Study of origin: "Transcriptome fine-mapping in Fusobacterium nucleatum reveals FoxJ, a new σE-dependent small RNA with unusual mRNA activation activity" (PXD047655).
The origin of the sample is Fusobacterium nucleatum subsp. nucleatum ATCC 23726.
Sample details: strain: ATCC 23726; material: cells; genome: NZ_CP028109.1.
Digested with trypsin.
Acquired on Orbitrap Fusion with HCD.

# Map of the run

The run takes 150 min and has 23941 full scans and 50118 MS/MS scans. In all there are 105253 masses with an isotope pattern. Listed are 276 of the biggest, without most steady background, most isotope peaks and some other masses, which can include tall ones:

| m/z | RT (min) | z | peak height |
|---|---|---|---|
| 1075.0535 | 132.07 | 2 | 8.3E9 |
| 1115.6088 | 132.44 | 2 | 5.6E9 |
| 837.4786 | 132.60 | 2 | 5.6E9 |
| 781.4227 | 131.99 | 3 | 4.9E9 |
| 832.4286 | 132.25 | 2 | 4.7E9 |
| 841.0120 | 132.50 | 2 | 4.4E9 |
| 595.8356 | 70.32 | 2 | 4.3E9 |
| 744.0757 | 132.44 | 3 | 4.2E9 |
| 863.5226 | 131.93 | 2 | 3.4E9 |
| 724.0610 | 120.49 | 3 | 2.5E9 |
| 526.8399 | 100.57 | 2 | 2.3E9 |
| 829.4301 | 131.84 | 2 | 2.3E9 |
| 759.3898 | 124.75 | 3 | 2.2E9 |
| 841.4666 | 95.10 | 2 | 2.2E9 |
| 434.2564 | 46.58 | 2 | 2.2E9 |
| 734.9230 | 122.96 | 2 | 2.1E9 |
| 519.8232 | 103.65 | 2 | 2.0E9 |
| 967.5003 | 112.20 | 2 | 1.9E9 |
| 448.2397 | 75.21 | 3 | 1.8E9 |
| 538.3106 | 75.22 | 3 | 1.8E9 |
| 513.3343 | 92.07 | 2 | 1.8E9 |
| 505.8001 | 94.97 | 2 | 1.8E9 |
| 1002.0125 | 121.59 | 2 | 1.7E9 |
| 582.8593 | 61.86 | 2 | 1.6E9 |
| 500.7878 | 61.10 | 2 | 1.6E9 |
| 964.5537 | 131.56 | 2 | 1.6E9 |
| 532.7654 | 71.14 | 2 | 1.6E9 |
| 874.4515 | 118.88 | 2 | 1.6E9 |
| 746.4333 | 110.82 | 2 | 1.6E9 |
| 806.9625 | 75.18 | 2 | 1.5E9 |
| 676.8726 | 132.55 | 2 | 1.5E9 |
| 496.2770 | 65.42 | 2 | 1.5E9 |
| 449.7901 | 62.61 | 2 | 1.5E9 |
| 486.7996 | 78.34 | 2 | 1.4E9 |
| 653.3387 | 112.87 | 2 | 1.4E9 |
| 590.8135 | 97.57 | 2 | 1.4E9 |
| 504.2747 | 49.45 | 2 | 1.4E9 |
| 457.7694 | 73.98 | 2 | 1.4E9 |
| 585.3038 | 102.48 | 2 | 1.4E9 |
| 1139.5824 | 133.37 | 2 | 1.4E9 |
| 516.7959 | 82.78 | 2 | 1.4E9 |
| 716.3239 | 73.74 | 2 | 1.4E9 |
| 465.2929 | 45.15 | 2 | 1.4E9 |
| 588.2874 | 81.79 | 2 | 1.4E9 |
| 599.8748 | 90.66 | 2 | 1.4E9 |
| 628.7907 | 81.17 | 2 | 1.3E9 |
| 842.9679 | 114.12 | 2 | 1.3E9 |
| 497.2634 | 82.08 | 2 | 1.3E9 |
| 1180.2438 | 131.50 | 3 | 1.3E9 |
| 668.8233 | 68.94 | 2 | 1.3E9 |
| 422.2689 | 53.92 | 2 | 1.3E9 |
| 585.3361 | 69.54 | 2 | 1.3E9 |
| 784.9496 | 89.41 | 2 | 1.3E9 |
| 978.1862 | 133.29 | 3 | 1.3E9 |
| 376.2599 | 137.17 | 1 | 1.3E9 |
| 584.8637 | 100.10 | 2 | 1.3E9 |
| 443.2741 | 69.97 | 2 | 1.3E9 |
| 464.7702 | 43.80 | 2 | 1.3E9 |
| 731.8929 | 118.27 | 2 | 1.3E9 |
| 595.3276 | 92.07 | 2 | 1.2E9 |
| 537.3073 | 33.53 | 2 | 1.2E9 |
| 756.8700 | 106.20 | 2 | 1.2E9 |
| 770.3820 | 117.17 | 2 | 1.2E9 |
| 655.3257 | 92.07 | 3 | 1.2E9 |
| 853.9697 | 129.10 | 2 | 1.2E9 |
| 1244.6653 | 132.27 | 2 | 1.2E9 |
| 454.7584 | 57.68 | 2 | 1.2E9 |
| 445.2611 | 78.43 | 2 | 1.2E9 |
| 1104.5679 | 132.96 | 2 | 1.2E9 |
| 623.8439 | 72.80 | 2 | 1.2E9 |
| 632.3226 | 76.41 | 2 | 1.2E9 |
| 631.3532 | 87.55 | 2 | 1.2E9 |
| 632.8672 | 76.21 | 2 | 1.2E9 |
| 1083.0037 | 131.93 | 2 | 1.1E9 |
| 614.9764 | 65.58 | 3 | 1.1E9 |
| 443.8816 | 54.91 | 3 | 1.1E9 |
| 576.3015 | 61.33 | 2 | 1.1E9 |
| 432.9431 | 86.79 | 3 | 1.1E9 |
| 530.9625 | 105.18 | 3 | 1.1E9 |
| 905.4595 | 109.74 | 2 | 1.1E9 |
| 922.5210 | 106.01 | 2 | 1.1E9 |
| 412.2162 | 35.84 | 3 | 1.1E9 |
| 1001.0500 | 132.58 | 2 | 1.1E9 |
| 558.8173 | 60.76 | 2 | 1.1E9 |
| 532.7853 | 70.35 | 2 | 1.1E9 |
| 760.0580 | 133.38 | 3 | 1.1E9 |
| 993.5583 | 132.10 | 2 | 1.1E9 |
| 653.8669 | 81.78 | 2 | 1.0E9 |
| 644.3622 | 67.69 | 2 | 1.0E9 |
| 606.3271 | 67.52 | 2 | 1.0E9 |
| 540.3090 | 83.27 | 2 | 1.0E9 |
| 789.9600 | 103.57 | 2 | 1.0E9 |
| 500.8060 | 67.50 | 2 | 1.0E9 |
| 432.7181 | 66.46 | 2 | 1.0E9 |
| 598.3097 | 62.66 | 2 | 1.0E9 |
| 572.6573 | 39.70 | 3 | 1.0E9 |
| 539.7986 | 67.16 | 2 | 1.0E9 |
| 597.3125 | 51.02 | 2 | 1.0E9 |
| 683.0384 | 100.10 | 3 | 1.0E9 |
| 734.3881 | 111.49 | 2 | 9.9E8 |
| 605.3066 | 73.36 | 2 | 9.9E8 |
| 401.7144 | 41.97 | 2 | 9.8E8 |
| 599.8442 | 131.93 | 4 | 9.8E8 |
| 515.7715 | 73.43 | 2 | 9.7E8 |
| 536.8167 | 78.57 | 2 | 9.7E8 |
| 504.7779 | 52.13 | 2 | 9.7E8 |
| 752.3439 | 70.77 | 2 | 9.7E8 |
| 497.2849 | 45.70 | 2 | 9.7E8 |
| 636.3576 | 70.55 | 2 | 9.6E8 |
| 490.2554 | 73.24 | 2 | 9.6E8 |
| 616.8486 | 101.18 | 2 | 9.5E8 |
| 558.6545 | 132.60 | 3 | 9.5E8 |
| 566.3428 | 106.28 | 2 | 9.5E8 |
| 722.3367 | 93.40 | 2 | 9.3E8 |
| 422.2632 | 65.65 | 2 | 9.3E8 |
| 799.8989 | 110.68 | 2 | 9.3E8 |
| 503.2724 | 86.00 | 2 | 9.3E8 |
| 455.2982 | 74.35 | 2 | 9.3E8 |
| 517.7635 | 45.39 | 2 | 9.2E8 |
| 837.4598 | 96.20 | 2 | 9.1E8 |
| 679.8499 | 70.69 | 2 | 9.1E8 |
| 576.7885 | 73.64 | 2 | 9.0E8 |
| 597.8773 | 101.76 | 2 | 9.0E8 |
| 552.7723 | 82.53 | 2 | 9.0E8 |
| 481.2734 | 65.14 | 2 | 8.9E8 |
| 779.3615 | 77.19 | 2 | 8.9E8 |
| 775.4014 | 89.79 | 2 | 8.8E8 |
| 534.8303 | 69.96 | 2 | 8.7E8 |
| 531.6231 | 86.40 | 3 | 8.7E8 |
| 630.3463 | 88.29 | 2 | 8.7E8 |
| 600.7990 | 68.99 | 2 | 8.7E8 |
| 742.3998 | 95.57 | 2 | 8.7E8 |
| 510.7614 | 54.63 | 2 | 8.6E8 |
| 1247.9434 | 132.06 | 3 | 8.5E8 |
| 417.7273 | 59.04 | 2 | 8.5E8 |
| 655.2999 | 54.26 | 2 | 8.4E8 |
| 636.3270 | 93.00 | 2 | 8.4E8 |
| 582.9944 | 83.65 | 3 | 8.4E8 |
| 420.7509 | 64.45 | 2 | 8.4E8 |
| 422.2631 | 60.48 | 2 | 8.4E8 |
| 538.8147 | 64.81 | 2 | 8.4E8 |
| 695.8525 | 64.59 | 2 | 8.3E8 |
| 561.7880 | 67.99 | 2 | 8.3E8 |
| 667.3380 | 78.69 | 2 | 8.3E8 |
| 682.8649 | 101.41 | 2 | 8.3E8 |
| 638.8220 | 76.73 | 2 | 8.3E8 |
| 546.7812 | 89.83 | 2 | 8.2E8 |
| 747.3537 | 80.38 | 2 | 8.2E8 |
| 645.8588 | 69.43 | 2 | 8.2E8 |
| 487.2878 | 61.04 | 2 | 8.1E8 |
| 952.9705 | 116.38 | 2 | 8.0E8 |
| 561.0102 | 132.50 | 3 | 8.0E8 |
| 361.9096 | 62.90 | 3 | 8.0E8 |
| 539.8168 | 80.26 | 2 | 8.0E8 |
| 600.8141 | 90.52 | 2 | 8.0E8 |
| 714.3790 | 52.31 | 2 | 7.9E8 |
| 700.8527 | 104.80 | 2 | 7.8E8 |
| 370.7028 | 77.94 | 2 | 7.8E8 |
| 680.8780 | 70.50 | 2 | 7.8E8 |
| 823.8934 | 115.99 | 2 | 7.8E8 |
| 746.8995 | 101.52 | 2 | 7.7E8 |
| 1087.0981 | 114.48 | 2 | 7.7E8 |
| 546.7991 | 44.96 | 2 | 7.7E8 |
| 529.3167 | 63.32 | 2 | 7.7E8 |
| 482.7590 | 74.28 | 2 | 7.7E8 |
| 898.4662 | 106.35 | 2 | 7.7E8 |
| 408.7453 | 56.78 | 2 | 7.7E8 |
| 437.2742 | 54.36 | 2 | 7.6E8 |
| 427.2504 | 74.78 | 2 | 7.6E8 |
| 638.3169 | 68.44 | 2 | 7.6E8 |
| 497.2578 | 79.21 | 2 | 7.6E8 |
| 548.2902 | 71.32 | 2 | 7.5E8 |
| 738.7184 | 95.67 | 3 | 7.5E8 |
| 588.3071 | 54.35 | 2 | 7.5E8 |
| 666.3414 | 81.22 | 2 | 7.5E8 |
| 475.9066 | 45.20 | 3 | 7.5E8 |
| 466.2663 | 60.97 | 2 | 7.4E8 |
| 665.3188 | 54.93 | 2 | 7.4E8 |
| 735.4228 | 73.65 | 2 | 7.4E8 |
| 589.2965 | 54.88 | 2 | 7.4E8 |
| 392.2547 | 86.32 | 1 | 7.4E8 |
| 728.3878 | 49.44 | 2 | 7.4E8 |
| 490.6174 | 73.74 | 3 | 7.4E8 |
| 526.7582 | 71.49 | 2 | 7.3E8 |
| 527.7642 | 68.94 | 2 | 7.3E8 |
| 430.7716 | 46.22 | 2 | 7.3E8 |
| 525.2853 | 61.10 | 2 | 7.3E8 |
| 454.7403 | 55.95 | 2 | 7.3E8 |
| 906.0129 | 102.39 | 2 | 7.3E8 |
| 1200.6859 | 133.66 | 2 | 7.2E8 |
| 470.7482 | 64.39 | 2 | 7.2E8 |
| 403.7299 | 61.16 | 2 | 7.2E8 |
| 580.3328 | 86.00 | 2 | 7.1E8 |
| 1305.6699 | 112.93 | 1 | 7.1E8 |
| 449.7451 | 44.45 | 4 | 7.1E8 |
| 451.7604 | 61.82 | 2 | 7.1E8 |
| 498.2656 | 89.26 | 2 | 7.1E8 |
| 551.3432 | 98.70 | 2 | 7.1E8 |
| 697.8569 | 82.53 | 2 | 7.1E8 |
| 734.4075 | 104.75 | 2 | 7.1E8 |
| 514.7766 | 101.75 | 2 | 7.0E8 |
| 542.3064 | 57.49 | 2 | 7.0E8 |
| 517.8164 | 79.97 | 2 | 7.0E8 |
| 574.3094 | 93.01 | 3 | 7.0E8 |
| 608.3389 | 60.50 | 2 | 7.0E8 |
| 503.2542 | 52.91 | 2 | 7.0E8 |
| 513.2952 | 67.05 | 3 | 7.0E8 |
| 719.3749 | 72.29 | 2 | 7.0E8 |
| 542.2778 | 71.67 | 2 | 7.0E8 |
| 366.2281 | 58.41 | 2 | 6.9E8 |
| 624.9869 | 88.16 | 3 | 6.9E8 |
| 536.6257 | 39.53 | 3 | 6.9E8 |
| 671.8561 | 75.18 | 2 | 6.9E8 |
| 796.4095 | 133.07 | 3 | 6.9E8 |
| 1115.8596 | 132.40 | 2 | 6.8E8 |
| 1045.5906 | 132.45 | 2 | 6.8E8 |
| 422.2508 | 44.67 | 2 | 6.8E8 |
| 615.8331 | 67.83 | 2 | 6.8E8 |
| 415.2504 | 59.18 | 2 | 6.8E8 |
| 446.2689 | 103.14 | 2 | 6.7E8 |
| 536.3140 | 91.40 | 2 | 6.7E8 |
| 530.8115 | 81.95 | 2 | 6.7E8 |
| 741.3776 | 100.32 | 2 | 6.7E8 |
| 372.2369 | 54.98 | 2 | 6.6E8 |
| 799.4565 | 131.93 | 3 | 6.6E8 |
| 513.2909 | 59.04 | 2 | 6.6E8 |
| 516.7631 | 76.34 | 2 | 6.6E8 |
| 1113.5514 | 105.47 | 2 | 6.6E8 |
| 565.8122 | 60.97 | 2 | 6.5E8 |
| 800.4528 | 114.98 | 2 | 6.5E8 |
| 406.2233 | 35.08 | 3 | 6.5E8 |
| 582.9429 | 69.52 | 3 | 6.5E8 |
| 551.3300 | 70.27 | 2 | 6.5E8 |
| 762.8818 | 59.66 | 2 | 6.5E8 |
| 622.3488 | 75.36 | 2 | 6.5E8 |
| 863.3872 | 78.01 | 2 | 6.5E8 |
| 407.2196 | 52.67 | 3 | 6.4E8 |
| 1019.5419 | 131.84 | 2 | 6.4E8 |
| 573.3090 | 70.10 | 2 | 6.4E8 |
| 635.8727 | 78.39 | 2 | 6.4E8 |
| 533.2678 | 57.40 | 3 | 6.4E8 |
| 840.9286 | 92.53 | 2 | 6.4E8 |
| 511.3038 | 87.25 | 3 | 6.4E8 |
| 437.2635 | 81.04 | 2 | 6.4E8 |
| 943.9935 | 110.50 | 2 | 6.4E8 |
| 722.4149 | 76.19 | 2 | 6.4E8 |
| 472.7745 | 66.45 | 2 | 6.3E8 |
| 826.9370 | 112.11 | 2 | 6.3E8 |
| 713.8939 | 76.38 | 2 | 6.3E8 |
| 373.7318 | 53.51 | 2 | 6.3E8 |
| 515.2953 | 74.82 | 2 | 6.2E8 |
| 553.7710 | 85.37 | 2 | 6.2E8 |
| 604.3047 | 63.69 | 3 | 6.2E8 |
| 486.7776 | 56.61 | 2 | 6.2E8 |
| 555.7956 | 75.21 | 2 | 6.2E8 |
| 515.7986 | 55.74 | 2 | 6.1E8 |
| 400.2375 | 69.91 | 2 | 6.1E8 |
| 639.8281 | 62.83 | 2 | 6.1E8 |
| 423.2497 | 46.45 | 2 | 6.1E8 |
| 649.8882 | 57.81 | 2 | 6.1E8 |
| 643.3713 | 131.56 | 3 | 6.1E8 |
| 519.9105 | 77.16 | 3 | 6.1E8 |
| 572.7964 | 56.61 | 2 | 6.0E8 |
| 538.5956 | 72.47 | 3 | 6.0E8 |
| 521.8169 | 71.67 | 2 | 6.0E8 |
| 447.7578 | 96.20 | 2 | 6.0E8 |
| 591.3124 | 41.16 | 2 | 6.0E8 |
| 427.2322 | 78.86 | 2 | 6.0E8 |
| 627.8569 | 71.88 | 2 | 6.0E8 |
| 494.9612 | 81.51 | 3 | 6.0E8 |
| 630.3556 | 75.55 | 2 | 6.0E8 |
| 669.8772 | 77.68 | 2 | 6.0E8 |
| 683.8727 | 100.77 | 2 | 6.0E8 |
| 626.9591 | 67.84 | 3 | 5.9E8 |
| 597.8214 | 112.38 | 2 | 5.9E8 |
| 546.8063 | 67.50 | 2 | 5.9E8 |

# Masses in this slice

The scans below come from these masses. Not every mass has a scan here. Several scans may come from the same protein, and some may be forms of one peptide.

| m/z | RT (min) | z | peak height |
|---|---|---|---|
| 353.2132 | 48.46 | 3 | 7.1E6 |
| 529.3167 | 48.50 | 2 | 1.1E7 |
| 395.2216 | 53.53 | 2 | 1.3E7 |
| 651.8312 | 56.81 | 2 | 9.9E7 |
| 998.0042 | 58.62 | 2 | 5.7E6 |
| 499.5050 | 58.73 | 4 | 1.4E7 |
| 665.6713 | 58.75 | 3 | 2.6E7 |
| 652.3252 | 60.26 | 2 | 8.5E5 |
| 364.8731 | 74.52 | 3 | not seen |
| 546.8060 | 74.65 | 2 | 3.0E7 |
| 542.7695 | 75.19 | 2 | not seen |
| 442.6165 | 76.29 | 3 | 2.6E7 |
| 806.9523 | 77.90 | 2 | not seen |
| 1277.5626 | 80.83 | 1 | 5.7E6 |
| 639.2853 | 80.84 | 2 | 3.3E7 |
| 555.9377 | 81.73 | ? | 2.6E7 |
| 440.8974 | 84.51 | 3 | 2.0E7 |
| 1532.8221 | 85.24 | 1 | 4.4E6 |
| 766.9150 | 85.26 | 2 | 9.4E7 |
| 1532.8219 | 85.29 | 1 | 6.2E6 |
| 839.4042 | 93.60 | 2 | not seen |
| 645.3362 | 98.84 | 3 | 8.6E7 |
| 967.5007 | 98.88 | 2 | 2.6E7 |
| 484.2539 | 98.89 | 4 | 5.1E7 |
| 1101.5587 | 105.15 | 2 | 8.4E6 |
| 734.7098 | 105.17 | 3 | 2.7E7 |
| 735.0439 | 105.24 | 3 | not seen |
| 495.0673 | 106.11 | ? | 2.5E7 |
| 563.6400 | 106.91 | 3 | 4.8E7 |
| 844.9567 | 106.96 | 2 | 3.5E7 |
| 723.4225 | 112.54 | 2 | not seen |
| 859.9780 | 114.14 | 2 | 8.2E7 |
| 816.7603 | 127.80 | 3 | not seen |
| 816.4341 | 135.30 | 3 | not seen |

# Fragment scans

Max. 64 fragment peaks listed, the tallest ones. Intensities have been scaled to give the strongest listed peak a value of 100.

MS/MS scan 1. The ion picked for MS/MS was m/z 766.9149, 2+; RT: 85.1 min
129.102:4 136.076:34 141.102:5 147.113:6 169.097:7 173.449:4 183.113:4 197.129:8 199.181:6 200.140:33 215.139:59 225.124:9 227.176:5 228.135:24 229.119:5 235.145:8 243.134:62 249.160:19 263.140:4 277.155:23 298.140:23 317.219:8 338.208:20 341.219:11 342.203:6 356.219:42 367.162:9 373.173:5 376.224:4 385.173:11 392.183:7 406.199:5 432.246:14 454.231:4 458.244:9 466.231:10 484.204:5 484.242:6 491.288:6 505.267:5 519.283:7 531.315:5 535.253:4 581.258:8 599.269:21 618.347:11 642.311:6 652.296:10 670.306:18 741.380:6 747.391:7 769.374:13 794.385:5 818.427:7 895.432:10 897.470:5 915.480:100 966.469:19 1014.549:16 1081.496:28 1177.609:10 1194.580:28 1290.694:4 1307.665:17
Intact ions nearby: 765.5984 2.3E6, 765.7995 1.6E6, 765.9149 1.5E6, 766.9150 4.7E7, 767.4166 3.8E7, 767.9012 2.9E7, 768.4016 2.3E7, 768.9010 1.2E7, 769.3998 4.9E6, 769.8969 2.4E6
Candidate: EILYVPAESVDAVK (prob. 99%)
Explained peaks: 147.11 = y1 | 317.22 = y3 | 432.25 = y4 | 531.32 = y5 | 747.39 = y7 | 818.43 = y8 | 458.24 = y9++ | 1014.55 = y10 | 1177.61 = y11 | 1290.69 = y12 | 243.13 = b2 | 356.22 = b3 | 519.28 = b4 | 618.35 = b5 | 915.48 = b8 | 129.10 = y1-H2O | 225.12 = b2-H2O | 338.21 = b3-H2O | 897.47 = b8-H2O | 215.14 = a2 | 491.29 = a4 | 141.10 = internal-PA-CO | 169.10 = internal-PA | 197.13 = internal-VP | 199.18 = internal-IL-CO | 227.18 = internal-IL | 235.15 = internal-YV-CO | 249.16 = internal-LY-CO | 263.14 = internal-YV | 277.16 = internal-LY | 298.14 = internal-PAE | 373.17 = internal-SVDA | 376.22 = internal-LYV | 385.17 = internal-PAES | 484.24 = internal-PAESV | 599.27 = internal-PAESVD | 136.08 = Y immonium
Looks chimeric with: NIIIDATNSSSMLR (2+, m/z 767.90): 228.14 = b2 | 341.22 = b3 | 794.39 = y7 | 895.43 = y8 | 966.47 = y9 | 1081.50 = y10 | 1194.58 = y11 | 1307.67 = y12

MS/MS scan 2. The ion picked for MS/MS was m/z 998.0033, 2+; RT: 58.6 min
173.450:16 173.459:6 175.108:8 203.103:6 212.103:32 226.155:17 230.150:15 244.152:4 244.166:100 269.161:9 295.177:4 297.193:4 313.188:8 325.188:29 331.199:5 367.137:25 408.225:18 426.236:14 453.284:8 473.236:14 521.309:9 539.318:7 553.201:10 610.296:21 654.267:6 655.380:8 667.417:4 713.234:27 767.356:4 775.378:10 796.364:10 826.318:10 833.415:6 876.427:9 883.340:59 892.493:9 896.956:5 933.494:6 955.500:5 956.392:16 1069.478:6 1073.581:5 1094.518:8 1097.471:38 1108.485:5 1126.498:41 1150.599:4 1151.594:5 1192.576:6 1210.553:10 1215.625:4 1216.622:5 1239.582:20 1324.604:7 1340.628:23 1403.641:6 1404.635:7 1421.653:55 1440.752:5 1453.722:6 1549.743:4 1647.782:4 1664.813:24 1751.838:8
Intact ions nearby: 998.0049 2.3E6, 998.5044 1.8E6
Candidate: TTKPNLTIGIC(cam)GEHGGDPK (prob. 99%)
Explained peaks: 244.17 = y2 | 473.24 = y5 | 610.30 = y6 | 796.36 = y8 | 956.39 = y9 | 1069.48 = y10 | 1126.50 = y11 | 1239.58 = y12 | 1340.63 = y13 | 1453.72 = y14 | 1664.81 = y16 | 896.96 = y17++ | 203.10 = b2 | 331.20 = b3 | 655.38 = b6 | 1751.84 = b17 | 876.43 = b17++ | 226.16 = y2-H2O | 1108.49 = y11-H2O | 1549.74 = y15-H2O | 775.38 = y15-H2O++ | 1647.78 = y16-NH3 | 313.19 = b3-H2O | 175.11 = a2 | 212.10 = internal-PN | 230.15 = internal-TK | 325.19 = internal-PNL | 367.14 = internal-HGGD | 426.24 = internal-PNLT | 453.28 = internal-KPNL | 539.32 = internal-PNLTI

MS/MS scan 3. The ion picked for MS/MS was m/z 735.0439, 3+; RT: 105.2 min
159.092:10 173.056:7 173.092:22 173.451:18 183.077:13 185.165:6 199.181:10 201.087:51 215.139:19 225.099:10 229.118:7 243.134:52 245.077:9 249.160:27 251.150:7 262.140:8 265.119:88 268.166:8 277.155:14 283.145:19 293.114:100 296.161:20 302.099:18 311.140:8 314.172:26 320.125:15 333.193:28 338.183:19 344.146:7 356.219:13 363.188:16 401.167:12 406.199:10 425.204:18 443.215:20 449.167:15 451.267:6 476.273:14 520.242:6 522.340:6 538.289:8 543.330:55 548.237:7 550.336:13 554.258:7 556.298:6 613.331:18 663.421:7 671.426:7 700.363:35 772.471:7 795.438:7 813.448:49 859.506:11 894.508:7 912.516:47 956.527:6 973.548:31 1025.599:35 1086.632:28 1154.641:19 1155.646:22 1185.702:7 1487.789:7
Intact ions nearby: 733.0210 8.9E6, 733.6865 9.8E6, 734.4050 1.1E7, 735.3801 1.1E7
Candidate: YEIYFGDEVINSTKPIWK as its M+1 isotope (prob. 99%)
Explained peaks: 333.19 = y2 | 543.33 = y4 | 671.43 = y5 | 772.47 = y6 | 859.51 = y7 | 973.55 = y8 | 1086.63 = y9 | 1185.70 = y10 | 293.11 = b2 | 406.20 = b3 | 956.53 = y8-NH3 | 265.12 = a2 | 302.10 = internal-GDE | 320.13 = internal-FGD | 344.15 = internal-DEV | 401.17 = internal-GDEV | 449.17 = internal-FGDE | 159.09 = W immonium

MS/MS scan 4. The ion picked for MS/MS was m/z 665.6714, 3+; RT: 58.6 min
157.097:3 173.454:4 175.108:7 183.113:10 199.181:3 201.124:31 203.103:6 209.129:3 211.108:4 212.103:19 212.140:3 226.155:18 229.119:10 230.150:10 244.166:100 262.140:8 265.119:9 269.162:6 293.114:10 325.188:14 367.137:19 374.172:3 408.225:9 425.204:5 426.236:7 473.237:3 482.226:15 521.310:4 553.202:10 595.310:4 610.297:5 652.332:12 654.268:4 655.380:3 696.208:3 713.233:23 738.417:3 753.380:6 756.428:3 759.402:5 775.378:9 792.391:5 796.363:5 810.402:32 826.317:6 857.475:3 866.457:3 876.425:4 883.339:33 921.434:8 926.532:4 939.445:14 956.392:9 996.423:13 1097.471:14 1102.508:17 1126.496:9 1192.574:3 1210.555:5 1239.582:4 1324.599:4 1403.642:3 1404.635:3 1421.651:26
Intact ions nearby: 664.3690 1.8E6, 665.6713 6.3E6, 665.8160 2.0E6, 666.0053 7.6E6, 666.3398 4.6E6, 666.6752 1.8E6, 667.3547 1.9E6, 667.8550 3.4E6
Same neutral mass as scan 2, in a different charge state and at about the same time. Recurring here: that scan's b17++, y2, y5, y6, y8, y9, y11 and y12.
Candidate: TTKPNLTIGIC(cam)GEHGGDPK (prob. 99%)
Explained peaks: 244.17 = y2 | 473.24 = y5 | 610.30 = y6 | 796.36 = y8 | 956.39 = y9 | 1126.50 = y11 | 1239.58 = y12 | 203.10 = b2 | 655.38 = b6 | 756.43 = b7 | 926.53 = b9 | 876.43 = b17++ | 226.16 = y2-H2O | 775.38 = y15-H2O++ | 157.10 = b3-H2O++ | 738.42 = b7-H2O | 753.38 = b14-NH3++ | 810.40 = b16-NH3++ | 175.11 = a2 | 325.19 = internal-PNL | 367.14 = internal-HGGD | 426.24 = internal-PNLT

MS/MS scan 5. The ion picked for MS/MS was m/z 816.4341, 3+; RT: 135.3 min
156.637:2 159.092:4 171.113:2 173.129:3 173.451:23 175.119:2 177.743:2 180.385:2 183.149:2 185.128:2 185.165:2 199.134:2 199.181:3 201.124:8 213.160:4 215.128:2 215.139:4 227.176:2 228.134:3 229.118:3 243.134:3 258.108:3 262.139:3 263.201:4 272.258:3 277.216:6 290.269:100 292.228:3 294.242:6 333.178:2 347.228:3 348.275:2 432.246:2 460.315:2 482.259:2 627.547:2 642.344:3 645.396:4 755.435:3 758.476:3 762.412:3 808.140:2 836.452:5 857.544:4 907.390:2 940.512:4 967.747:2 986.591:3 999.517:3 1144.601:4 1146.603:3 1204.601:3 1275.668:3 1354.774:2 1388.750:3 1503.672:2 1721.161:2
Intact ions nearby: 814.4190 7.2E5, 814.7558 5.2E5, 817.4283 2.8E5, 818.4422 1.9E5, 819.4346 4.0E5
Candidate: KGDIDIIGQFGVGFYSGFIVADK as its M+1 isotope (prob. 90%)
Explained peaks: 262.14 = y2 | 333.18 = y3 | 432.25 = y4 | 836.45 = y8 | 999.52 = y9 | 642.34 = b6 | 755.44 = b7 | 940.51 = b9 | 1144.60 = b11

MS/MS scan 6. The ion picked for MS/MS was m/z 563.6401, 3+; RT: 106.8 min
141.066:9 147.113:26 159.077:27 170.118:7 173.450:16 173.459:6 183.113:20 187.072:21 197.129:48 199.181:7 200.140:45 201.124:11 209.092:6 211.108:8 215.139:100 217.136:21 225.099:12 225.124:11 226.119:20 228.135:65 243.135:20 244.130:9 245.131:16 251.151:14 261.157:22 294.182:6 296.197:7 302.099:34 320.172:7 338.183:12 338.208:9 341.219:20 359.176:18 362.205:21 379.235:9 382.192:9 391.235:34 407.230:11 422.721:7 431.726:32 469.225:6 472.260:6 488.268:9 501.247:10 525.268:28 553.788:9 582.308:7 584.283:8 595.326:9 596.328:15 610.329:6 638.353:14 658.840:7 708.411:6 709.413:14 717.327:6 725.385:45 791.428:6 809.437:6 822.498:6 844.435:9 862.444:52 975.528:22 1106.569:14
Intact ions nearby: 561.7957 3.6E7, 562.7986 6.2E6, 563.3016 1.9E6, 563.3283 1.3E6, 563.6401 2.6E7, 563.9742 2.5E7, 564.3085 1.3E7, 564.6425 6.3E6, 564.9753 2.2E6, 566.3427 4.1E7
Candidate: ELLNLMIHSIYTNK (prob. 99%)
Explained peaks: 147.11 = y1 | 261.16 = y2 | 362.21 = y3 | 525.27 = y4 | 638.35 = y5 | 725.39 = y6 | 862.44 = y7 | 431.73 = y7++ | 975.53 = y8 | 488.27 = y8++ | 1106.57 = y9 | 553.79 = y9++ | 610.33 = y10++ | 243.14 = b2 | 244.13 = y2-NH3 | 844.44 = y7-H2O | 422.72 = y7-H2O++ | 658.84 = y11-NH3++ | 225.12 = b2-H2O | 338.21 = b3-H2O | 215.14 = a2 | 183.11 = internal-SI-H2O | 200.14 = internal-LN-CO | 201.12 = internal-SI | 217.14 = internal-LM-CO | 225.10 = internal-HS | 228.14 = internal-LN | 245.13 = internal-LM | 251.15 = internal-IH | 320.17 = internal-IHS-H2O | 338.18 = internal-IHS | 341.22 = internal-LLN | 359.18 = internal-NLM | 382.19 = internal-MIH | 469.23 = internal-MIHS | 472.26 = internal-LNLM | 501.25 = internal-HSIY

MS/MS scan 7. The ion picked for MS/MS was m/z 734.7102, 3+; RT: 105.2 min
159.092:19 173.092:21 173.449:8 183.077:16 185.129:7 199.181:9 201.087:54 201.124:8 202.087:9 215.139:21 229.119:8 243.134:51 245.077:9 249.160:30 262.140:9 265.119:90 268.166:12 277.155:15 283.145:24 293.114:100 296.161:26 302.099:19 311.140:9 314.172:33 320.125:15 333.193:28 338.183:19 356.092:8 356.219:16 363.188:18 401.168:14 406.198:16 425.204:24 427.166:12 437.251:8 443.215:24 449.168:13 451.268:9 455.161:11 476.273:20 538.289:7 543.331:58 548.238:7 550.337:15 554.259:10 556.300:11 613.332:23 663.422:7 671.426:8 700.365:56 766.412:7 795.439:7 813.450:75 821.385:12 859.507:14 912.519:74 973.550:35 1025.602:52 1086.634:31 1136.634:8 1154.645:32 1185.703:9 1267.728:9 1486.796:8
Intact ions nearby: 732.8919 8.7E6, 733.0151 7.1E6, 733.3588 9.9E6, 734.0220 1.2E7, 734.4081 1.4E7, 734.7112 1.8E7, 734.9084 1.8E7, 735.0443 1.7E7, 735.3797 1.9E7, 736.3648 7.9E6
Candidate: YEIYFGDEVINSTKPIWK (prob. 99%)
Explained peaks: 333.19 = y2 | 543.33 = y4 | 671.43 = y5 | 859.51 = y7 | 973.55 = y8 | 1086.63 = y9 | 1185.70 = y10 | 1486.80 = y13 | 293.11 = b2 | 406.20 = b3 | 265.12 = a2 | 302.10 = internal-GDE | 320.13 = internal-FGD | 401.17 = internal-GDEV | 449.17 = internal-FGDE | 159.09 = W immonium

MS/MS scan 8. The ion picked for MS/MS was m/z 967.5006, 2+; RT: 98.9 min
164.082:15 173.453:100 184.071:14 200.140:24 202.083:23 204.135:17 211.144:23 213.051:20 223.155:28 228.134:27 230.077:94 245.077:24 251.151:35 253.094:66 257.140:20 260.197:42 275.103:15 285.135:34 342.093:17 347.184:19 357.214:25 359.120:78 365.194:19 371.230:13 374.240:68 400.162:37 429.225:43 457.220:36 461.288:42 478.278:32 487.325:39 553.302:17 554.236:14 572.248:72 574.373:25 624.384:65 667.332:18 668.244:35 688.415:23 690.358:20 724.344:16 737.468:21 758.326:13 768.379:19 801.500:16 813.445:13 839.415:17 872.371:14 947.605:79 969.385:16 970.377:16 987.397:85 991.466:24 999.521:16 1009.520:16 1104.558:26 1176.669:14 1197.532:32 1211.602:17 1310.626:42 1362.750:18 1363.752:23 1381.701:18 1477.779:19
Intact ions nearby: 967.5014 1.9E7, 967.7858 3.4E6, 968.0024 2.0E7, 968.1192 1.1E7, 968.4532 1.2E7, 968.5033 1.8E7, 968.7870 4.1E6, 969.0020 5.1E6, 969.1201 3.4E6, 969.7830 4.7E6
Candidate: ATFHDWNDPLLHINLK (prob. 99%)
Explained peaks: 260.20 = y2 | 374.24 = y3 | 487.33 = y4 | 624.38 = y5 | 737.47 = y6 | 947.61 = y8 | 1176.67 = y10 | 1362.75 = y11 | 1477.78 = y12 | 457.22 = b4 | 572.25 = b5 | 758.33 = b6 | 872.37 = b7 | 987.40 = b8 | 1197.53 = b10 | 1310.63 = b11 | 724.34 = b12++ | 357.21 = y3-NH3 | 554.24 = b5-H2O | 969.39 = b8-H2O | 970.38 = b8-NH3 | 429.23 = a4 | 365.19 = internal-HIN | 400.16 = internal-FHD | 461.29 = internal-PLLH | 478.28 = internal-LHIN | 574.37 = internal-PLLHI | 688.42 = internal-PLLHIN | 1363.75 = y11 M+1

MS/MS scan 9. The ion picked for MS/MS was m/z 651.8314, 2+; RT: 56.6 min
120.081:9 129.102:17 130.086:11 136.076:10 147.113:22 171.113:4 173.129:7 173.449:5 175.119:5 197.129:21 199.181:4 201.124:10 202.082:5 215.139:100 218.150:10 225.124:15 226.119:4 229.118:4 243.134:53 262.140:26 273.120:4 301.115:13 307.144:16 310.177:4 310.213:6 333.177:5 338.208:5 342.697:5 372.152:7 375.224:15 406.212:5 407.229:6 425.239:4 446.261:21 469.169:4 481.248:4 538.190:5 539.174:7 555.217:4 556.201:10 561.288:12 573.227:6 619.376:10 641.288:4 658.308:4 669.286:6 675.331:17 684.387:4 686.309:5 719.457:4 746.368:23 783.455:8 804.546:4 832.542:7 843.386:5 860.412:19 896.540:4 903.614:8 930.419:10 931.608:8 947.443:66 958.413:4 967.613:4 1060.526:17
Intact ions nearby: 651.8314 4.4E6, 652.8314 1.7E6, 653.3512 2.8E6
Candidate: ELISNANDAIDK (prob. 99%)
Explained peaks: 147.11 = y1 | 262.14 = y2 | 375.22 = y3 | 446.26 = y4 | 561.29 = y5 | 675.33 = y6 | 746.37 = y7 | 860.41 = y8 | 947.44 = y9 | 1060.53 = y10 | 243.13 = b2 | 129.10 = y1-H2O | 130.09 = y1-NH3 | 658.31 = y6-NH3 | 843.39 = y8-NH3 | 930.42 = y9-NH3 | 225.12 = b2-H2O | 338.21 = b3-H2O | 425.24 = b4-H2O | 215.14 = a2 | 173.13 = internal-IS-CO | 201.12 = internal-IS | 202.08 = internal-SN | 229.12 = internal-ID | 273.12 = internal-SNA | 301.12 = internal-AND | 372.15 = internal-ANDA

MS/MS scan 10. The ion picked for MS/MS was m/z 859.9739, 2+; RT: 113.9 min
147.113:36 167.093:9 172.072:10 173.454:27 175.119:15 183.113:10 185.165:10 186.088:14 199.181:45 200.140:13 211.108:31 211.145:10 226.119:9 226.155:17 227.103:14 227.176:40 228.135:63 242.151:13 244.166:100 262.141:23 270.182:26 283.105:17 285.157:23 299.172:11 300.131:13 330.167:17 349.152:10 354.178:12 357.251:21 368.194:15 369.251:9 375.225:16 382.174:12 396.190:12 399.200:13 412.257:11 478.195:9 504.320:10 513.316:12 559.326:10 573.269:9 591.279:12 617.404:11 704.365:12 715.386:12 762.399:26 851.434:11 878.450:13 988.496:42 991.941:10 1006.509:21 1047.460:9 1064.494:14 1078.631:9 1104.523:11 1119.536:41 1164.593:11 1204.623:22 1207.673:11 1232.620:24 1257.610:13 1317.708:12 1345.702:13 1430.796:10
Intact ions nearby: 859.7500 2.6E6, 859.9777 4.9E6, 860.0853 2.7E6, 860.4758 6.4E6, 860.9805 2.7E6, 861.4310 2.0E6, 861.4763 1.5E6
Candidate: VQGNIEYNALLFIPK (prob. 90%)
Explained peaks: 147.11 = y1 | 244.17 = y2 | 357.25 = y3 | 504.32 = y4 | 617.40 = y5 | 1078.63 = y9 | 1207.67 = y10 | 228.14 = b2 | 285.16 = b3 | 399.20 = b4 | 226.16 = y2-H2O | 211.11 = b2-NH3 | 382.17 = b4-NH3 | 200.14 = a2 | 299.17 = internal-NAL | 300.13 = internal-QGN | 349.15 = internal-YNA | 412.26 = internal-NALL | 478.20 = internal-EYNA

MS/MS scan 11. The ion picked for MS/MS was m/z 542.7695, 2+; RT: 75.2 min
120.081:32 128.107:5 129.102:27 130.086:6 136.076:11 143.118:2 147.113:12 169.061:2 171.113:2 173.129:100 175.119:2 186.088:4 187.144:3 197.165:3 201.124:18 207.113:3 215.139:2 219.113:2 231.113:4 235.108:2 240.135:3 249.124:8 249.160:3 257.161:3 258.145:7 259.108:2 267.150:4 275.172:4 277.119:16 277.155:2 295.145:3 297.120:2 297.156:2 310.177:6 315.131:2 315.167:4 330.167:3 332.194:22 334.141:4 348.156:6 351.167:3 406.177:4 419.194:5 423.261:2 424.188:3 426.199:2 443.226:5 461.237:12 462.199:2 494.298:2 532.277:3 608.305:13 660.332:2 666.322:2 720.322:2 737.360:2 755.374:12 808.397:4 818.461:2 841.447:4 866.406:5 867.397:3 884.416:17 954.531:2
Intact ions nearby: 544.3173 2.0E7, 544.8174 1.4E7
Candidate: SIEFFEGQK (prob. 99%)
Explained peaks: 147.11 = y1 | 275.17 = y2 | 332.19 = y3 | 461.24 = y4 | 608.31 = y5 | 755.37 = y6 | 884.42 = y7 | 201.12 = b2 | 330.17 = b3 | 129.10 = y1-H2O | 130.09 = y1-NH3 | 257.16 = y2-H2O | 258.15 = y2-NH3 | 315.17 = y3-NH3 | 443.23 = y4-H2O | 737.36 = y6-H2O | 866.41 = y7-H2O | 867.40 = y7-NH3 | 173.13 = a2 | 186.09 = internal-GQ | 249.12 = internal-EF-CO | 259.11 = internal-EF-H2O | 267.15 = internal-FF-CO | 277.12 = internal-EF | 295.15 = internal-FF | 297.12 = internal-EGQ-H2O | 315.13 = internal-EGQ | 334.14 = internal-FEG | 406.18 = internal-EFF-H2O | 424.19 = internal-EFF | 462.20 = internal-FEGQ | 120.08 = F immonium

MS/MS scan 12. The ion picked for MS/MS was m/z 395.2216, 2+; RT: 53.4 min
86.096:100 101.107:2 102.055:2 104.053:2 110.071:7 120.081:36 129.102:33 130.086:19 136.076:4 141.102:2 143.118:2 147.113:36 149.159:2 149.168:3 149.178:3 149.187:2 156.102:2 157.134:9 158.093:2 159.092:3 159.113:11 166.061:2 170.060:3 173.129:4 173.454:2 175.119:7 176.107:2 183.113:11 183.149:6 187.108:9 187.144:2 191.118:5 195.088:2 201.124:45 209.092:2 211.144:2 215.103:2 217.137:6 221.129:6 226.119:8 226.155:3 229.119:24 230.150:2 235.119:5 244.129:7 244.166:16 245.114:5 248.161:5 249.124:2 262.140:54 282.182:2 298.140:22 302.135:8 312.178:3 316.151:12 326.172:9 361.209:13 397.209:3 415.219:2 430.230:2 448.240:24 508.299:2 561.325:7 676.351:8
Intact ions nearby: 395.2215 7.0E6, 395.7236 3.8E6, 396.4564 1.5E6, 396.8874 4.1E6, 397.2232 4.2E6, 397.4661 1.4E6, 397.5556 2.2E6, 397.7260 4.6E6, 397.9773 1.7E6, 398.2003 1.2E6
Candidate: IDISVDK (prob. 99%)
Explained peaks: 147.11 = y1 | 262.14 = y2 | 361.21 = y3 | 448.24 = y4 | 561.33 = y5 | 676.35 = y6 | 229.12 = b2 | 129.10 = y1-H2O | 130.09 = y1-NH3 | 244.13 = y2-H2O | 245.11 = y2-NH3 | 430.23 = y4-H2O | 201.12 = a2 | 159.11 = internal-SV-CO | 187.11 = internal-SV | 215.10 = internal-VD | 298.14 = internal-DIS-H2O | 302.14 = internal-SVD | 316.15 = internal-DIS | 415.22 = internal-DISV | 86.10 = L/I immonium | 101.11 = K immonium

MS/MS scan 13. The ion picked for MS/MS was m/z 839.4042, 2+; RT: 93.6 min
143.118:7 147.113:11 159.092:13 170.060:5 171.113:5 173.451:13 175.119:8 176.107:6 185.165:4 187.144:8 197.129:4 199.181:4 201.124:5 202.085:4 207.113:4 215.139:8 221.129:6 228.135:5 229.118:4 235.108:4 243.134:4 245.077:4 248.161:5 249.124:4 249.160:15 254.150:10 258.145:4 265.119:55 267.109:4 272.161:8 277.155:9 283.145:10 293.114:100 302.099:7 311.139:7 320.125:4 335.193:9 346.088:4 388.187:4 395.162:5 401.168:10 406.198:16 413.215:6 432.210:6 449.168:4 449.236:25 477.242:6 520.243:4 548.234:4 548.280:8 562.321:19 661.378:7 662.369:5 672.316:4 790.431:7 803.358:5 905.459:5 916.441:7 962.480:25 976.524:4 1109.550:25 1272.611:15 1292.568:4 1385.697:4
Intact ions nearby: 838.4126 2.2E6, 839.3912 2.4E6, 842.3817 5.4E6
Against scan 7, the neutral mass is about 524.31 Da lighter. The peaks in common include scan 7's b2 and b3. Moved by the same mass: that scan's y5 to 147.11 (y1 here), y7 to 335.19 (y3 here), y8 to 449.24 (y4 here), y9 to 562.32 (y5 here), y13 to 962.48 (y9 here).
Candidate: YEIYFGDEVINSTK (prob. 99%)
Explained peaks: 147.11 = y1 | 248.16 = y2 | 335.19 = y3 | 449.24 = y4 | 562.32 = y5 | 790.43 = y7 | 905.46 = y8 | 962.48 = y9 | 1109.55 = y10 | 1272.61 = y11 | 1385.70 = y12 | 293.11 = b2 | 406.20 = b3 | 432.21 = y4-NH3 | 388.19 = b3-H2O | 265.12 = a2 | 201.12 = internal-EV-CO | 215.14 = internal-EI-CO | 228.14 = internal-IN | 229.12 = internal-EV | 243.13 = internal-EI | 245.08 = internal-DE | 249.16 = internal-IY-CO | 277.16 = internal-IY | 283.15 = internal-YF-CO | 302.10 = internal-GDE | 311.14 = internal-YF | 320.13 = internal-FGD | 401.17 = internal-GDEV | 449.17 = internal-FGDE

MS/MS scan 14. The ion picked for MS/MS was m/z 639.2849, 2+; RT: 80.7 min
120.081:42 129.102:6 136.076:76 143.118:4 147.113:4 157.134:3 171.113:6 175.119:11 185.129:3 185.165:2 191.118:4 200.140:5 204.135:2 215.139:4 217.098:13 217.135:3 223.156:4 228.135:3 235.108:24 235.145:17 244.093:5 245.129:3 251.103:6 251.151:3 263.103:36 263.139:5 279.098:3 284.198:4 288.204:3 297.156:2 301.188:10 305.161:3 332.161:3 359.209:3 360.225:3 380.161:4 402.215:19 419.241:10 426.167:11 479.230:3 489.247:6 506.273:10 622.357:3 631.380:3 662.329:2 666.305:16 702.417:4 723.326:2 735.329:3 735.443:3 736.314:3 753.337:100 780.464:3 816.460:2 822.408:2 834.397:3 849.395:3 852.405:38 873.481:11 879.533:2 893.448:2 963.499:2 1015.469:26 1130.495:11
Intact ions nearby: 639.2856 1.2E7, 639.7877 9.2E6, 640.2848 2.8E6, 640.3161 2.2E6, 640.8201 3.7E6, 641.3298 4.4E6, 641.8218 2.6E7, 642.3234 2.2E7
Candidate: FDYVSC(cam)SPFR (prob. 99%)
Explained peaks: 175.12 = y1 | 419.24 = y3 | 506.27 = y4 | 666.31 = y5 | 753.34 = y6 | 852.41 = y7 | 1015.47 = y8 | 1130.50 = y9 | 263.10 = b2 | 426.17 = b3 | 305.16 = y2-NH3 | 402.22 = y3-NH3 | 489.25 = y4-NH3 | 735.33 = y6-H2O | 736.31 = y6-NH3 | 834.40 = y7-H2O | 235.11 = a2 | 217.14 = internal-PF-CO | 235.15 = internal-YV-CO | 245.13 = internal-PF | 251.10 = internal-DY-CO | 263.14 = internal-YV | 279.10 = internal-DY | 332.16 = internal-SPF | 120.08 = F immonium | 136.08 = Y immonium

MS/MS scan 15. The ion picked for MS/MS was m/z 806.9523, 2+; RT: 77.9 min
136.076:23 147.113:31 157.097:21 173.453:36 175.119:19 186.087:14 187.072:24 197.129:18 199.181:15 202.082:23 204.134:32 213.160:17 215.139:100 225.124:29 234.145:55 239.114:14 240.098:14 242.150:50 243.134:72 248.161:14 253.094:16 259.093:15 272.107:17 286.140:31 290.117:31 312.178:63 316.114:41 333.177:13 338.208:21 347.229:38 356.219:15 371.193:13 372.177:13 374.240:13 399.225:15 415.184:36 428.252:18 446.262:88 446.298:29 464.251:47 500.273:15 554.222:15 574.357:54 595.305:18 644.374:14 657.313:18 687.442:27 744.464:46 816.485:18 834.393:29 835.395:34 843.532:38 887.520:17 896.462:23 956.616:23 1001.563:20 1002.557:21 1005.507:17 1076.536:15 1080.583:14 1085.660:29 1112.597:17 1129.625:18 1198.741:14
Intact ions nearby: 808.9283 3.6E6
Candidate: EILQQNAELQVISK (prob. 99%)
Explained peaks: 147.11 = y1 | 234.15 = y2 | 347.23 = y3 | 446.30 = y4 | 574.36 = y5 | 687.44 = y6 | 816.49 = y7 | 887.52 = y8 | 1001.56 = y9 | 1129.63 = y10 | 243.13 = b2 | 356.22 = b3 | 1112.60 = y10-NH3 | 225.12 = b2-H2O | 338.21 = b3-H2O | 595.31 = b5-NH3 | 215.14 = a2 | 371.19 = internal-ELQ | 428.25 = internal-QVIS | 1002.56 = y9 M+1

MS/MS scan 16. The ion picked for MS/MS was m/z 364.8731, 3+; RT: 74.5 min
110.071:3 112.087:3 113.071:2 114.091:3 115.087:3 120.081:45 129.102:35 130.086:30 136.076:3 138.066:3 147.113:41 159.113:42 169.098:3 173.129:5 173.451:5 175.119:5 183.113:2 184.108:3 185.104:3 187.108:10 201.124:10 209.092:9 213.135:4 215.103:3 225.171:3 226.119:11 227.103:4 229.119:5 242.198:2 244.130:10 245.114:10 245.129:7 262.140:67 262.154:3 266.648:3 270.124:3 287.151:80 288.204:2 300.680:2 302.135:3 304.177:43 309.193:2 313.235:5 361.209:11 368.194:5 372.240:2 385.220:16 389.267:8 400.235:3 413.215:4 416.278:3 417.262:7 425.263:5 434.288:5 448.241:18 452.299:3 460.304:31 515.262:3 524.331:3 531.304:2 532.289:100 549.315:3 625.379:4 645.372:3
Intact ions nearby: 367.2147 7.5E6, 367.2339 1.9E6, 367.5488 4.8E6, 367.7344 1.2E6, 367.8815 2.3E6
Compared with scan 12, this peptide measures about 303.17 Da heavier. Recurring here: that scan's y1, y2, y3 and y4. Shifted by that mass: scan 12's b2 to 532.29 (b4 here).
Candidate: FRIDISVDK (prob. 99%)
Explained peaks: 147.11 = y1 | 262.14 = y2 | 361.21 = y3 | 448.24 = y4 | 304.18 = b2 | 417.26 = b3 | 532.29 = b4 | 266.65 = b4++ | 645.37 = b5 | 129.10 = y1-H2O | 130.09 = y1-NH3 | 244.13 = y2-H2O | 245.11 = y2-NH3 | 287.15 = b2-NH3 | 400.24 = b3-NH3 | 515.26 = b4-NH3 | 389.27 = a3 | 159.11 = internal-SV-CO | 169.10 = internal-SV-H2O | 173.13 = internal-IS-CO | 183.11 = internal-IS-H2O | 187.11 = internal-SV | 201.12 = internal-IS | 215.10 = internal-VD | 229.12 = internal-ID | 302.14 = internal-SVD | 385.22 = internal-RID | 112.09 = R-NH3 immonium | 120.08 = F immonium

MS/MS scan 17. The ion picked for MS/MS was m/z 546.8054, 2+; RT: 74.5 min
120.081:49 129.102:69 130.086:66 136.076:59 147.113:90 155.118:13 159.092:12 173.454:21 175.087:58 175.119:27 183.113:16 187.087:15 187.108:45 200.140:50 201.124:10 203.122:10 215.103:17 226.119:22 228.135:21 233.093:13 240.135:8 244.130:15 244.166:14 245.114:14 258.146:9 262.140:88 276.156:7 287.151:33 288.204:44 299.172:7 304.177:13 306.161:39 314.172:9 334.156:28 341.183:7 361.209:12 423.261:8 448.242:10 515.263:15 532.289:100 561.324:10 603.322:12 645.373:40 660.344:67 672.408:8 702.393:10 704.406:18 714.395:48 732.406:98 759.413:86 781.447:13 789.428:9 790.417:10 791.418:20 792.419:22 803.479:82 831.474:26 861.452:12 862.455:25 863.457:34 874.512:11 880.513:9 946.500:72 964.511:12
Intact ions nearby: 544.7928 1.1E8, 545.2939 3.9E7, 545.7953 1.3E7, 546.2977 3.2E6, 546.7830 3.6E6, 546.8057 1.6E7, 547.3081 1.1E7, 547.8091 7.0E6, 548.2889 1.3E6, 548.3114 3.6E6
Same neutral mass as scan 16, in a different charge state and at about the same time. The peaks in common include scan 16's b2, b4, b5, y1, y2, y3 and y4.
Candidate: FRIDISVDK (prob. 99%)
Explained peaks: 147.11 = y1 | 262.14 = y2 | 361.21 = y3 | 448.24 = y4 | 561.32 = y5 | 304.18 = b2 | 532.29 = b4 | 645.37 = b5 | 732.41 = b6 | 831.47 = b7 | 946.50 = b8 | 129.10 = y1-H2O | 130.09 = y1-NH3 | 244.13 = y2-H2O | 245.11 = y2-NH3 | 287.15 = b2-NH3 | 515.26 = b4-NH3 | 714.40 = b6-H2O | 704.41 = a6 | 803.48 = a7 | 183.11 = internal-IS-H2O | 187.11 = internal-SV | 201.12 = internal-IS | 215.10 = internal-VD | 120.08 = F immonium

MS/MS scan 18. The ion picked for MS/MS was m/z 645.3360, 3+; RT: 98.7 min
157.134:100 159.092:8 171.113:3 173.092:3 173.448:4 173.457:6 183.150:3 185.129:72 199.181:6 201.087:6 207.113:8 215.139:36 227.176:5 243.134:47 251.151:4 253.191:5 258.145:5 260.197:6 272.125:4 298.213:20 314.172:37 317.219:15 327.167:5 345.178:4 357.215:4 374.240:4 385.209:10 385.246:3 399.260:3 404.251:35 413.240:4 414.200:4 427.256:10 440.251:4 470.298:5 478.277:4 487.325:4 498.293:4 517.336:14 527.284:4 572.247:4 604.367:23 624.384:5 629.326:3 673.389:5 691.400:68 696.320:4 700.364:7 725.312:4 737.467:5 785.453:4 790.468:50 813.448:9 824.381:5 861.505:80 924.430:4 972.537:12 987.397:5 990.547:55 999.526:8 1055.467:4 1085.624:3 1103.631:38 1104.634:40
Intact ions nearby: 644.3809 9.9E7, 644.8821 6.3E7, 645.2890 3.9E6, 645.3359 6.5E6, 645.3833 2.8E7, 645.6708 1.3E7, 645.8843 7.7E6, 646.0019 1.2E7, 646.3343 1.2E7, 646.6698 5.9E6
Same neutral mass as scan 8, at another charge and at about the same time. Shared peaks include that scan's b5, b8, y2, y3, y4, y5 and y6.
Candidate: ATFHDWNDPLLHINLK (prob. 90%)
Explained peaks: 260.20 = y2 | 374.24 = y3 | 487.33 = y4 | 624.38 = y5 | 737.47 = y6 | 173.09 = b2 | 572.25 = b5 | 987.40 = b8 | 357.22 = y3-NH3 | 470.30 = y4-NH3 | 159.09 = W immonium
Looks chimeric with: AILEAVSSLSGLK (2+, m/z 644.38): 185.13 = b2 | 298.21 = b3 | 317.22 = y3 | 404.25 = y4 | 427.26 = b4 | 498.29 = b5 | 517.34 = y5 | 604.37 = y6 | 691.40 = y7 | 790.47 = y8 | 861.51 = y9 | 990.55 = y10 | 1103.63 = y11

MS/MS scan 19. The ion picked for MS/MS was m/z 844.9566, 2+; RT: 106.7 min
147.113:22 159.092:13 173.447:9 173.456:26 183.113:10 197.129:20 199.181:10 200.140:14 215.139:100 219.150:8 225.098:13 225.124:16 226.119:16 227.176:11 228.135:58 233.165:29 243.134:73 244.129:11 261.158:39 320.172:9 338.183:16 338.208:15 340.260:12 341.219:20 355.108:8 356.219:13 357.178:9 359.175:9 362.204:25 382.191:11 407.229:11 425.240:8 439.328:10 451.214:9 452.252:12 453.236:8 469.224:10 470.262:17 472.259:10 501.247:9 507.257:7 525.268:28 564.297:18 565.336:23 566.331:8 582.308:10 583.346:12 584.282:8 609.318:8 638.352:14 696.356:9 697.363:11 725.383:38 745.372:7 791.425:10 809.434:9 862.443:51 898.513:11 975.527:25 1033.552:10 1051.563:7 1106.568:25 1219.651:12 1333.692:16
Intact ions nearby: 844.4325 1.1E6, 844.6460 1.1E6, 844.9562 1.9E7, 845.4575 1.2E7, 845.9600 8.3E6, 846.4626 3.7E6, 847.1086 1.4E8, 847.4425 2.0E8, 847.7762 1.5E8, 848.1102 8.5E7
The same neutral mass as scan 6, in a different charge state and at about the same time. Shared peaks include that scan's y2, y3, y4, y5, y6, y7, y8 and y9.
Candidate: ELLNLMIHSIYTNK (prob. 99%)
Explained peaks: 147.11 = y1 | 261.16 = y2 | 362.20 = y3 | 525.27 = y4 | 638.35 = y5 | 725.38 = y6 | 862.44 = y7 | 975.53 = y8 | 1106.57 = y9 | 1219.65 = y10 | 1333.69 = y11 | 243.13 = b2 | 356.22 = b3 | 470.26 = b4 | 583.35 = b5 | 1051.56 = b9 | 244.13 = y2-NH3 | 507.26 = y4-H2O | 225.12 = b2-H2O | 338.21 = b3-H2O | 452.25 = b4-H2O | 453.24 = b4-NH3 | 565.34 = b5-H2O | 697.36 = b6-NH3 | 1033.55 = b9-H2O | 215.14 = a2 | 199.18 = internal-LL-CO | 200.14 = internal-LN-CO | 225.10 = internal-HS | 227.18 = internal-LL | 228.14 = internal-LN | 320.17 = internal-IHS-H2O | 338.18 = internal-IHS | 341.22 = internal-LLN | 359.18 = internal-NLM | 382.19 = internal-MIH | 469.22 = internal-MIHS | 472.26 = internal-LNLM | 501.25 = internal-HSIY

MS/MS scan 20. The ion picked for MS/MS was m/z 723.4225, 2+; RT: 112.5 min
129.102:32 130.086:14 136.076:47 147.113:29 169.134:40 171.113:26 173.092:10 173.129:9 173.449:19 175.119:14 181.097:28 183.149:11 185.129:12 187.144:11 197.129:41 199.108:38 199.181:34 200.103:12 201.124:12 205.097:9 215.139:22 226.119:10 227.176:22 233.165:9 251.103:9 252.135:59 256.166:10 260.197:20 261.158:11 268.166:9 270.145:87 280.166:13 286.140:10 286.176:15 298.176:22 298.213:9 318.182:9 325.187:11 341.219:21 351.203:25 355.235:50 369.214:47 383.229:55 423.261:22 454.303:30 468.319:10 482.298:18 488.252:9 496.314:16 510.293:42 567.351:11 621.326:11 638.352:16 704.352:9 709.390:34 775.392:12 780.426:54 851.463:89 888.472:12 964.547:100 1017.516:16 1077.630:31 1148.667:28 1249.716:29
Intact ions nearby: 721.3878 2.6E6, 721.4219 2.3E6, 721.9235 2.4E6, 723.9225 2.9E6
Candidate: VPTAILAAAQSYLK (prob. 99%)
Explained peaks: 147.11 = y1 | 260.20 = y2 | 423.26 = y3 | 510.29 = y4 | 638.35 = y5 | 709.39 = y6 | 780.43 = y7 | 851.46 = y8 | 964.55 = y9 | 1077.63 = y10 | 1148.67 = y11 | 1249.72 = y12 | 197.13 = b2 | 298.18 = b3 | 369.21 = b4 | 482.30 = b5 | 129.10 = y1-H2O | 130.09 = y1-NH3 | 621.33 = y5-NH3 | 280.17 = b3-H2O | 351.20 = b4-H2O | 169.13 = a2 | 341.22 = a4 | 454.30 = a5 | 171.11 = internal-PT-CO | 173.09 = internal-TA | 181.10 = internal-PT-H2O | 185.13 = internal-AI | 199.11 = internal-PT | 199.18 = internal-IL-CO | 200.10 = internal-AQ | 227.18 = internal-IL | 251.10 = internal-SY | 252.14 = internal-PTA-H2O | 256.17 = internal-LAA | 268.17 = internal-TAI-H2O | 270.15 = internal-PTA | 286.18 = internal-TAI | 298.21 = internal-AIL | 383.23 = internal-PTAI | 496.31 = internal-PTAIL | 567.35 = internal-PTAILA | 136.08 = Y immonium

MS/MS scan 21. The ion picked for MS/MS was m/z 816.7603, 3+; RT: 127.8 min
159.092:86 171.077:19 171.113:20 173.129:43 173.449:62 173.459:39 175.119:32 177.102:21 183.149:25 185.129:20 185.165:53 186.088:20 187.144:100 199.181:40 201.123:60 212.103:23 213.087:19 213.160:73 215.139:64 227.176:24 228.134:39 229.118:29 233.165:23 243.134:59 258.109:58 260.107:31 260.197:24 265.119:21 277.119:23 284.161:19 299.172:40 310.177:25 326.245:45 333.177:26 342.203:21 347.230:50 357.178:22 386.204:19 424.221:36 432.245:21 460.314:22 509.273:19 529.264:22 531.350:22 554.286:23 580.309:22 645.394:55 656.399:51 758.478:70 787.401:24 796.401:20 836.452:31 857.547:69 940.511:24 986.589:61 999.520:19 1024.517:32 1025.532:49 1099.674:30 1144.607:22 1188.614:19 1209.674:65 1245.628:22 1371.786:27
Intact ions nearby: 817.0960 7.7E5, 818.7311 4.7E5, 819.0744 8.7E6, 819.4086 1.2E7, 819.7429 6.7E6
Candidate: GAEYSNGVGAAVGTNLEVINALSLK as its M+1 isotope (prob. 90%)
Explained peaks: 260.20 = y2 | 347.23 = y3 | 460.31 = y4 | 531.35 = y5 | 645.39 = y6 | 758.48 = y7 | 857.55 = y8 | 986.59 = y9 | 1099.67 = y10 | 1371.79 = y13 | 258.11 = b3 | 228.13 = internal-VGA | 299.17 = internal-INA | 342.20 = internal-LEV | 357.18 = internal-NLE | 386.20 = internal-GTNL

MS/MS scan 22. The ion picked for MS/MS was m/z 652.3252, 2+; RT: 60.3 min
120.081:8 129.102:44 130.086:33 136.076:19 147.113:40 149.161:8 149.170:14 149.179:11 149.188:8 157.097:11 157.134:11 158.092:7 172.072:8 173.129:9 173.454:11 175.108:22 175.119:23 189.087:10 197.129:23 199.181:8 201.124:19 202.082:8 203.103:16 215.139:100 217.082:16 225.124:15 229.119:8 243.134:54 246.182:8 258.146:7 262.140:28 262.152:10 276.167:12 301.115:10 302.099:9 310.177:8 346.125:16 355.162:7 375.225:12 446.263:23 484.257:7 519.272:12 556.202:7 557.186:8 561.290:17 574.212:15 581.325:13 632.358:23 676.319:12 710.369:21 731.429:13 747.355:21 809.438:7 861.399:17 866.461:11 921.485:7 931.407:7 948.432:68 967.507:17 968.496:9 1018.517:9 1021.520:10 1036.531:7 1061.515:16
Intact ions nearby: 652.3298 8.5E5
Compared with scan 9, this peptide measures about 0.99 Da heavier. Shared peaks include scan 9's b2, y1, y2, y3, y4 and y5. Moved by the same mass: scan 9's y6 to 676.32, y7 to 747.36, y8 to 861.40, y9 to 948.43, y10 to 1061.52.
Candidate: ELISNAN(deam)DAIDK (prob. 99%)
Explained peaks: 147.11 = y1 | 262.14 = y2 | 375.23 = y3 | 446.26 = y4 | 561.29 = y5 | 676.32 = y6 | 747.36 = y7 | 861.40 = y8 | 948.43 = y9 | 1061.52 = y10 | 243.13 = b2 | 129.10 = y1-H2O | 130.09 = y1-NH3 | 931.41 = y9-NH3 | 225.12 = b2-H2O | 215.14 = a2 | 173.13 = internal-IS-CO | 201.12 = internal-IS | 202.08 = internal-SN | 229.12 = internal-ID | 301.12 = internal-NAN(deam) | 302.10 = internal-AN(deam)D

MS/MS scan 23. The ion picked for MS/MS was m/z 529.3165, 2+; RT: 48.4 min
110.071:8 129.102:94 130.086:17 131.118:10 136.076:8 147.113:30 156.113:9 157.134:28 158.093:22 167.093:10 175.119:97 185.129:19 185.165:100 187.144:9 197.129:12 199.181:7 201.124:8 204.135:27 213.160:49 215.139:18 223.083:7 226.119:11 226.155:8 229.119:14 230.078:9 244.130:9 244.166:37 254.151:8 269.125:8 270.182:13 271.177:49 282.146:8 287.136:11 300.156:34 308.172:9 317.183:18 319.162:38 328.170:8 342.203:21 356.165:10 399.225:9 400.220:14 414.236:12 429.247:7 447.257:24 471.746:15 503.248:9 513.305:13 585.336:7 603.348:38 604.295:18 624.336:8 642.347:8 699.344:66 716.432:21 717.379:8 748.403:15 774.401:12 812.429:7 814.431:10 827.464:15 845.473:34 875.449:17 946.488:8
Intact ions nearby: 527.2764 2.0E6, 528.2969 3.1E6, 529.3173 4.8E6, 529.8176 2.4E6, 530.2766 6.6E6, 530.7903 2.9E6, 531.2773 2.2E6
Candidate: LVEIGVKN(deam)GK (prob. 99%)
Explained peaks: 147.11 = y1 | 204.14 = y2 | 319.16 = y3 | 447.26 = y4 | 603.35 = y6 | 716.43 = y7 | 845.47 = y8 | 213.16 = b2 | 342.20 = b3 | 129.10 = y1-H2O | 130.09 = y1-NH3 | 429.25 = y4-H2O | 827.46 = y8-H2O | 414.24 = y8-H2O++ | 185.17 = a2 | 270.18 = internal-IGV | 282.15 = internal-EIG-H2O | 300.16 = internal-EIG | 399.23 = internal-VEIG | 400.22 = internal-GVKN(deam)

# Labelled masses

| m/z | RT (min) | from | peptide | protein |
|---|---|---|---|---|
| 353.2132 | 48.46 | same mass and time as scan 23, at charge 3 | LVEIGVKN(deam)GK | ppdK |
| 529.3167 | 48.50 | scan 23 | LVEIGVKN(deam)GK | ppdK |
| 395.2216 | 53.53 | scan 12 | IDISVDK | htpG |
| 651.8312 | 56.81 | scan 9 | ELISNANDAIDK | htpG |
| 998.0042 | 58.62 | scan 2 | TTKPNLTIGIC(cam)GEHGGDPK | ppdK |
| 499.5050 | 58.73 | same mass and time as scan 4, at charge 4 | TTKPNLTIGIC(cam)GEHGGDPK | ppdK |
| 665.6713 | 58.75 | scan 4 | TTKPNLTIGIC(cam)GEHGGDPK | ppdK |
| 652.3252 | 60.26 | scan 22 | ELISNAN(deam)DAIDK | htpG |
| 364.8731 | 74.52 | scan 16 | FRIDISVDK | htpG |
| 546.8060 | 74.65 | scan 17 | FRIDISVDK | htpG |
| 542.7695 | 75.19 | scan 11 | SIEFFEGQK | ppdK |
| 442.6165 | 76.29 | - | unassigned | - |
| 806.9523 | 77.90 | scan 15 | EILQQNAELQVISK | htpG |
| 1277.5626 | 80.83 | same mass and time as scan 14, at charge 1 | FDYVSC(cam)SPFR | ppdK |
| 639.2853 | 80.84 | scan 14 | FDYVSC(cam)SPFR | ppdK |
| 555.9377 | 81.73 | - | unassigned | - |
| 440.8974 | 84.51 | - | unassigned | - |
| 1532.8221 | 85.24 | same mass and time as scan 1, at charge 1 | EILYVPAESVDAVK | a variant or close relative of htpG |
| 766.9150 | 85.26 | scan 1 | EILYVPAESVDAVK | a variant or close relative of htpG |
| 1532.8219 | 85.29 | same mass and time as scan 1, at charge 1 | EILYVPAESVDAVK | a variant or close relative of htpG |
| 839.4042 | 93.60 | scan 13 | YEIYFGDEVINSTK | htpG |
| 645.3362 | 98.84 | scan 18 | ATFHDWNDPLLHINLK | htpG |
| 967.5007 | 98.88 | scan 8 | ATFHDWNDPLLHINLK | htpG |
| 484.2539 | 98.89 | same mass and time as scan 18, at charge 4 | ATFHDWNDPLLHINLK | htpG |
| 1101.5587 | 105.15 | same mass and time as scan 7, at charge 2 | YEIYFGDEVINSTKPIWK | htpG |
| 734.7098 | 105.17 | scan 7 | YEIYFGDEVINSTKPIWK | htpG |
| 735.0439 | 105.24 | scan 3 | YEIYFGDEVINSTKPIWK as its M+1 isotope | htpG |
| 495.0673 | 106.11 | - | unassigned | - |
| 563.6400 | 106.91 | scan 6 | ELLNLMIHSIYTNK | htpG |
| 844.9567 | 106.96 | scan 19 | ELLNLMIHSIYTNK | htpG |
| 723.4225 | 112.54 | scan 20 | VPTAILAAAQSYLK | ppdK |
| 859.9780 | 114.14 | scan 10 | VQGNIEYNALLFIPK | htpG |
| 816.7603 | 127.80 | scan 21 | GAEYSNGVGAAVGTNLEVINALSLK as its M+1 isotope | spsF |
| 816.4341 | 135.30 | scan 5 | KGDIDIIGQFGVGFYSGFIVADK as its M+1 isotope | htpG |

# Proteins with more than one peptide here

- Scans 1, 3, 5, 6, 7, 8, 9, 10, 12, 13, 15, 16, 17, 18, 19 and 22: 11 peptides of Chaperone protein HtpG (htpG, Q8RGH4) or of its close relatives.
- Scans 2, 4, 11, 14, 20 and 23: 5 peptides of Pyruvate, phosphate dikinase (ppdK, D5RDT8). These scans cover residues 787-848 of its 851 residues.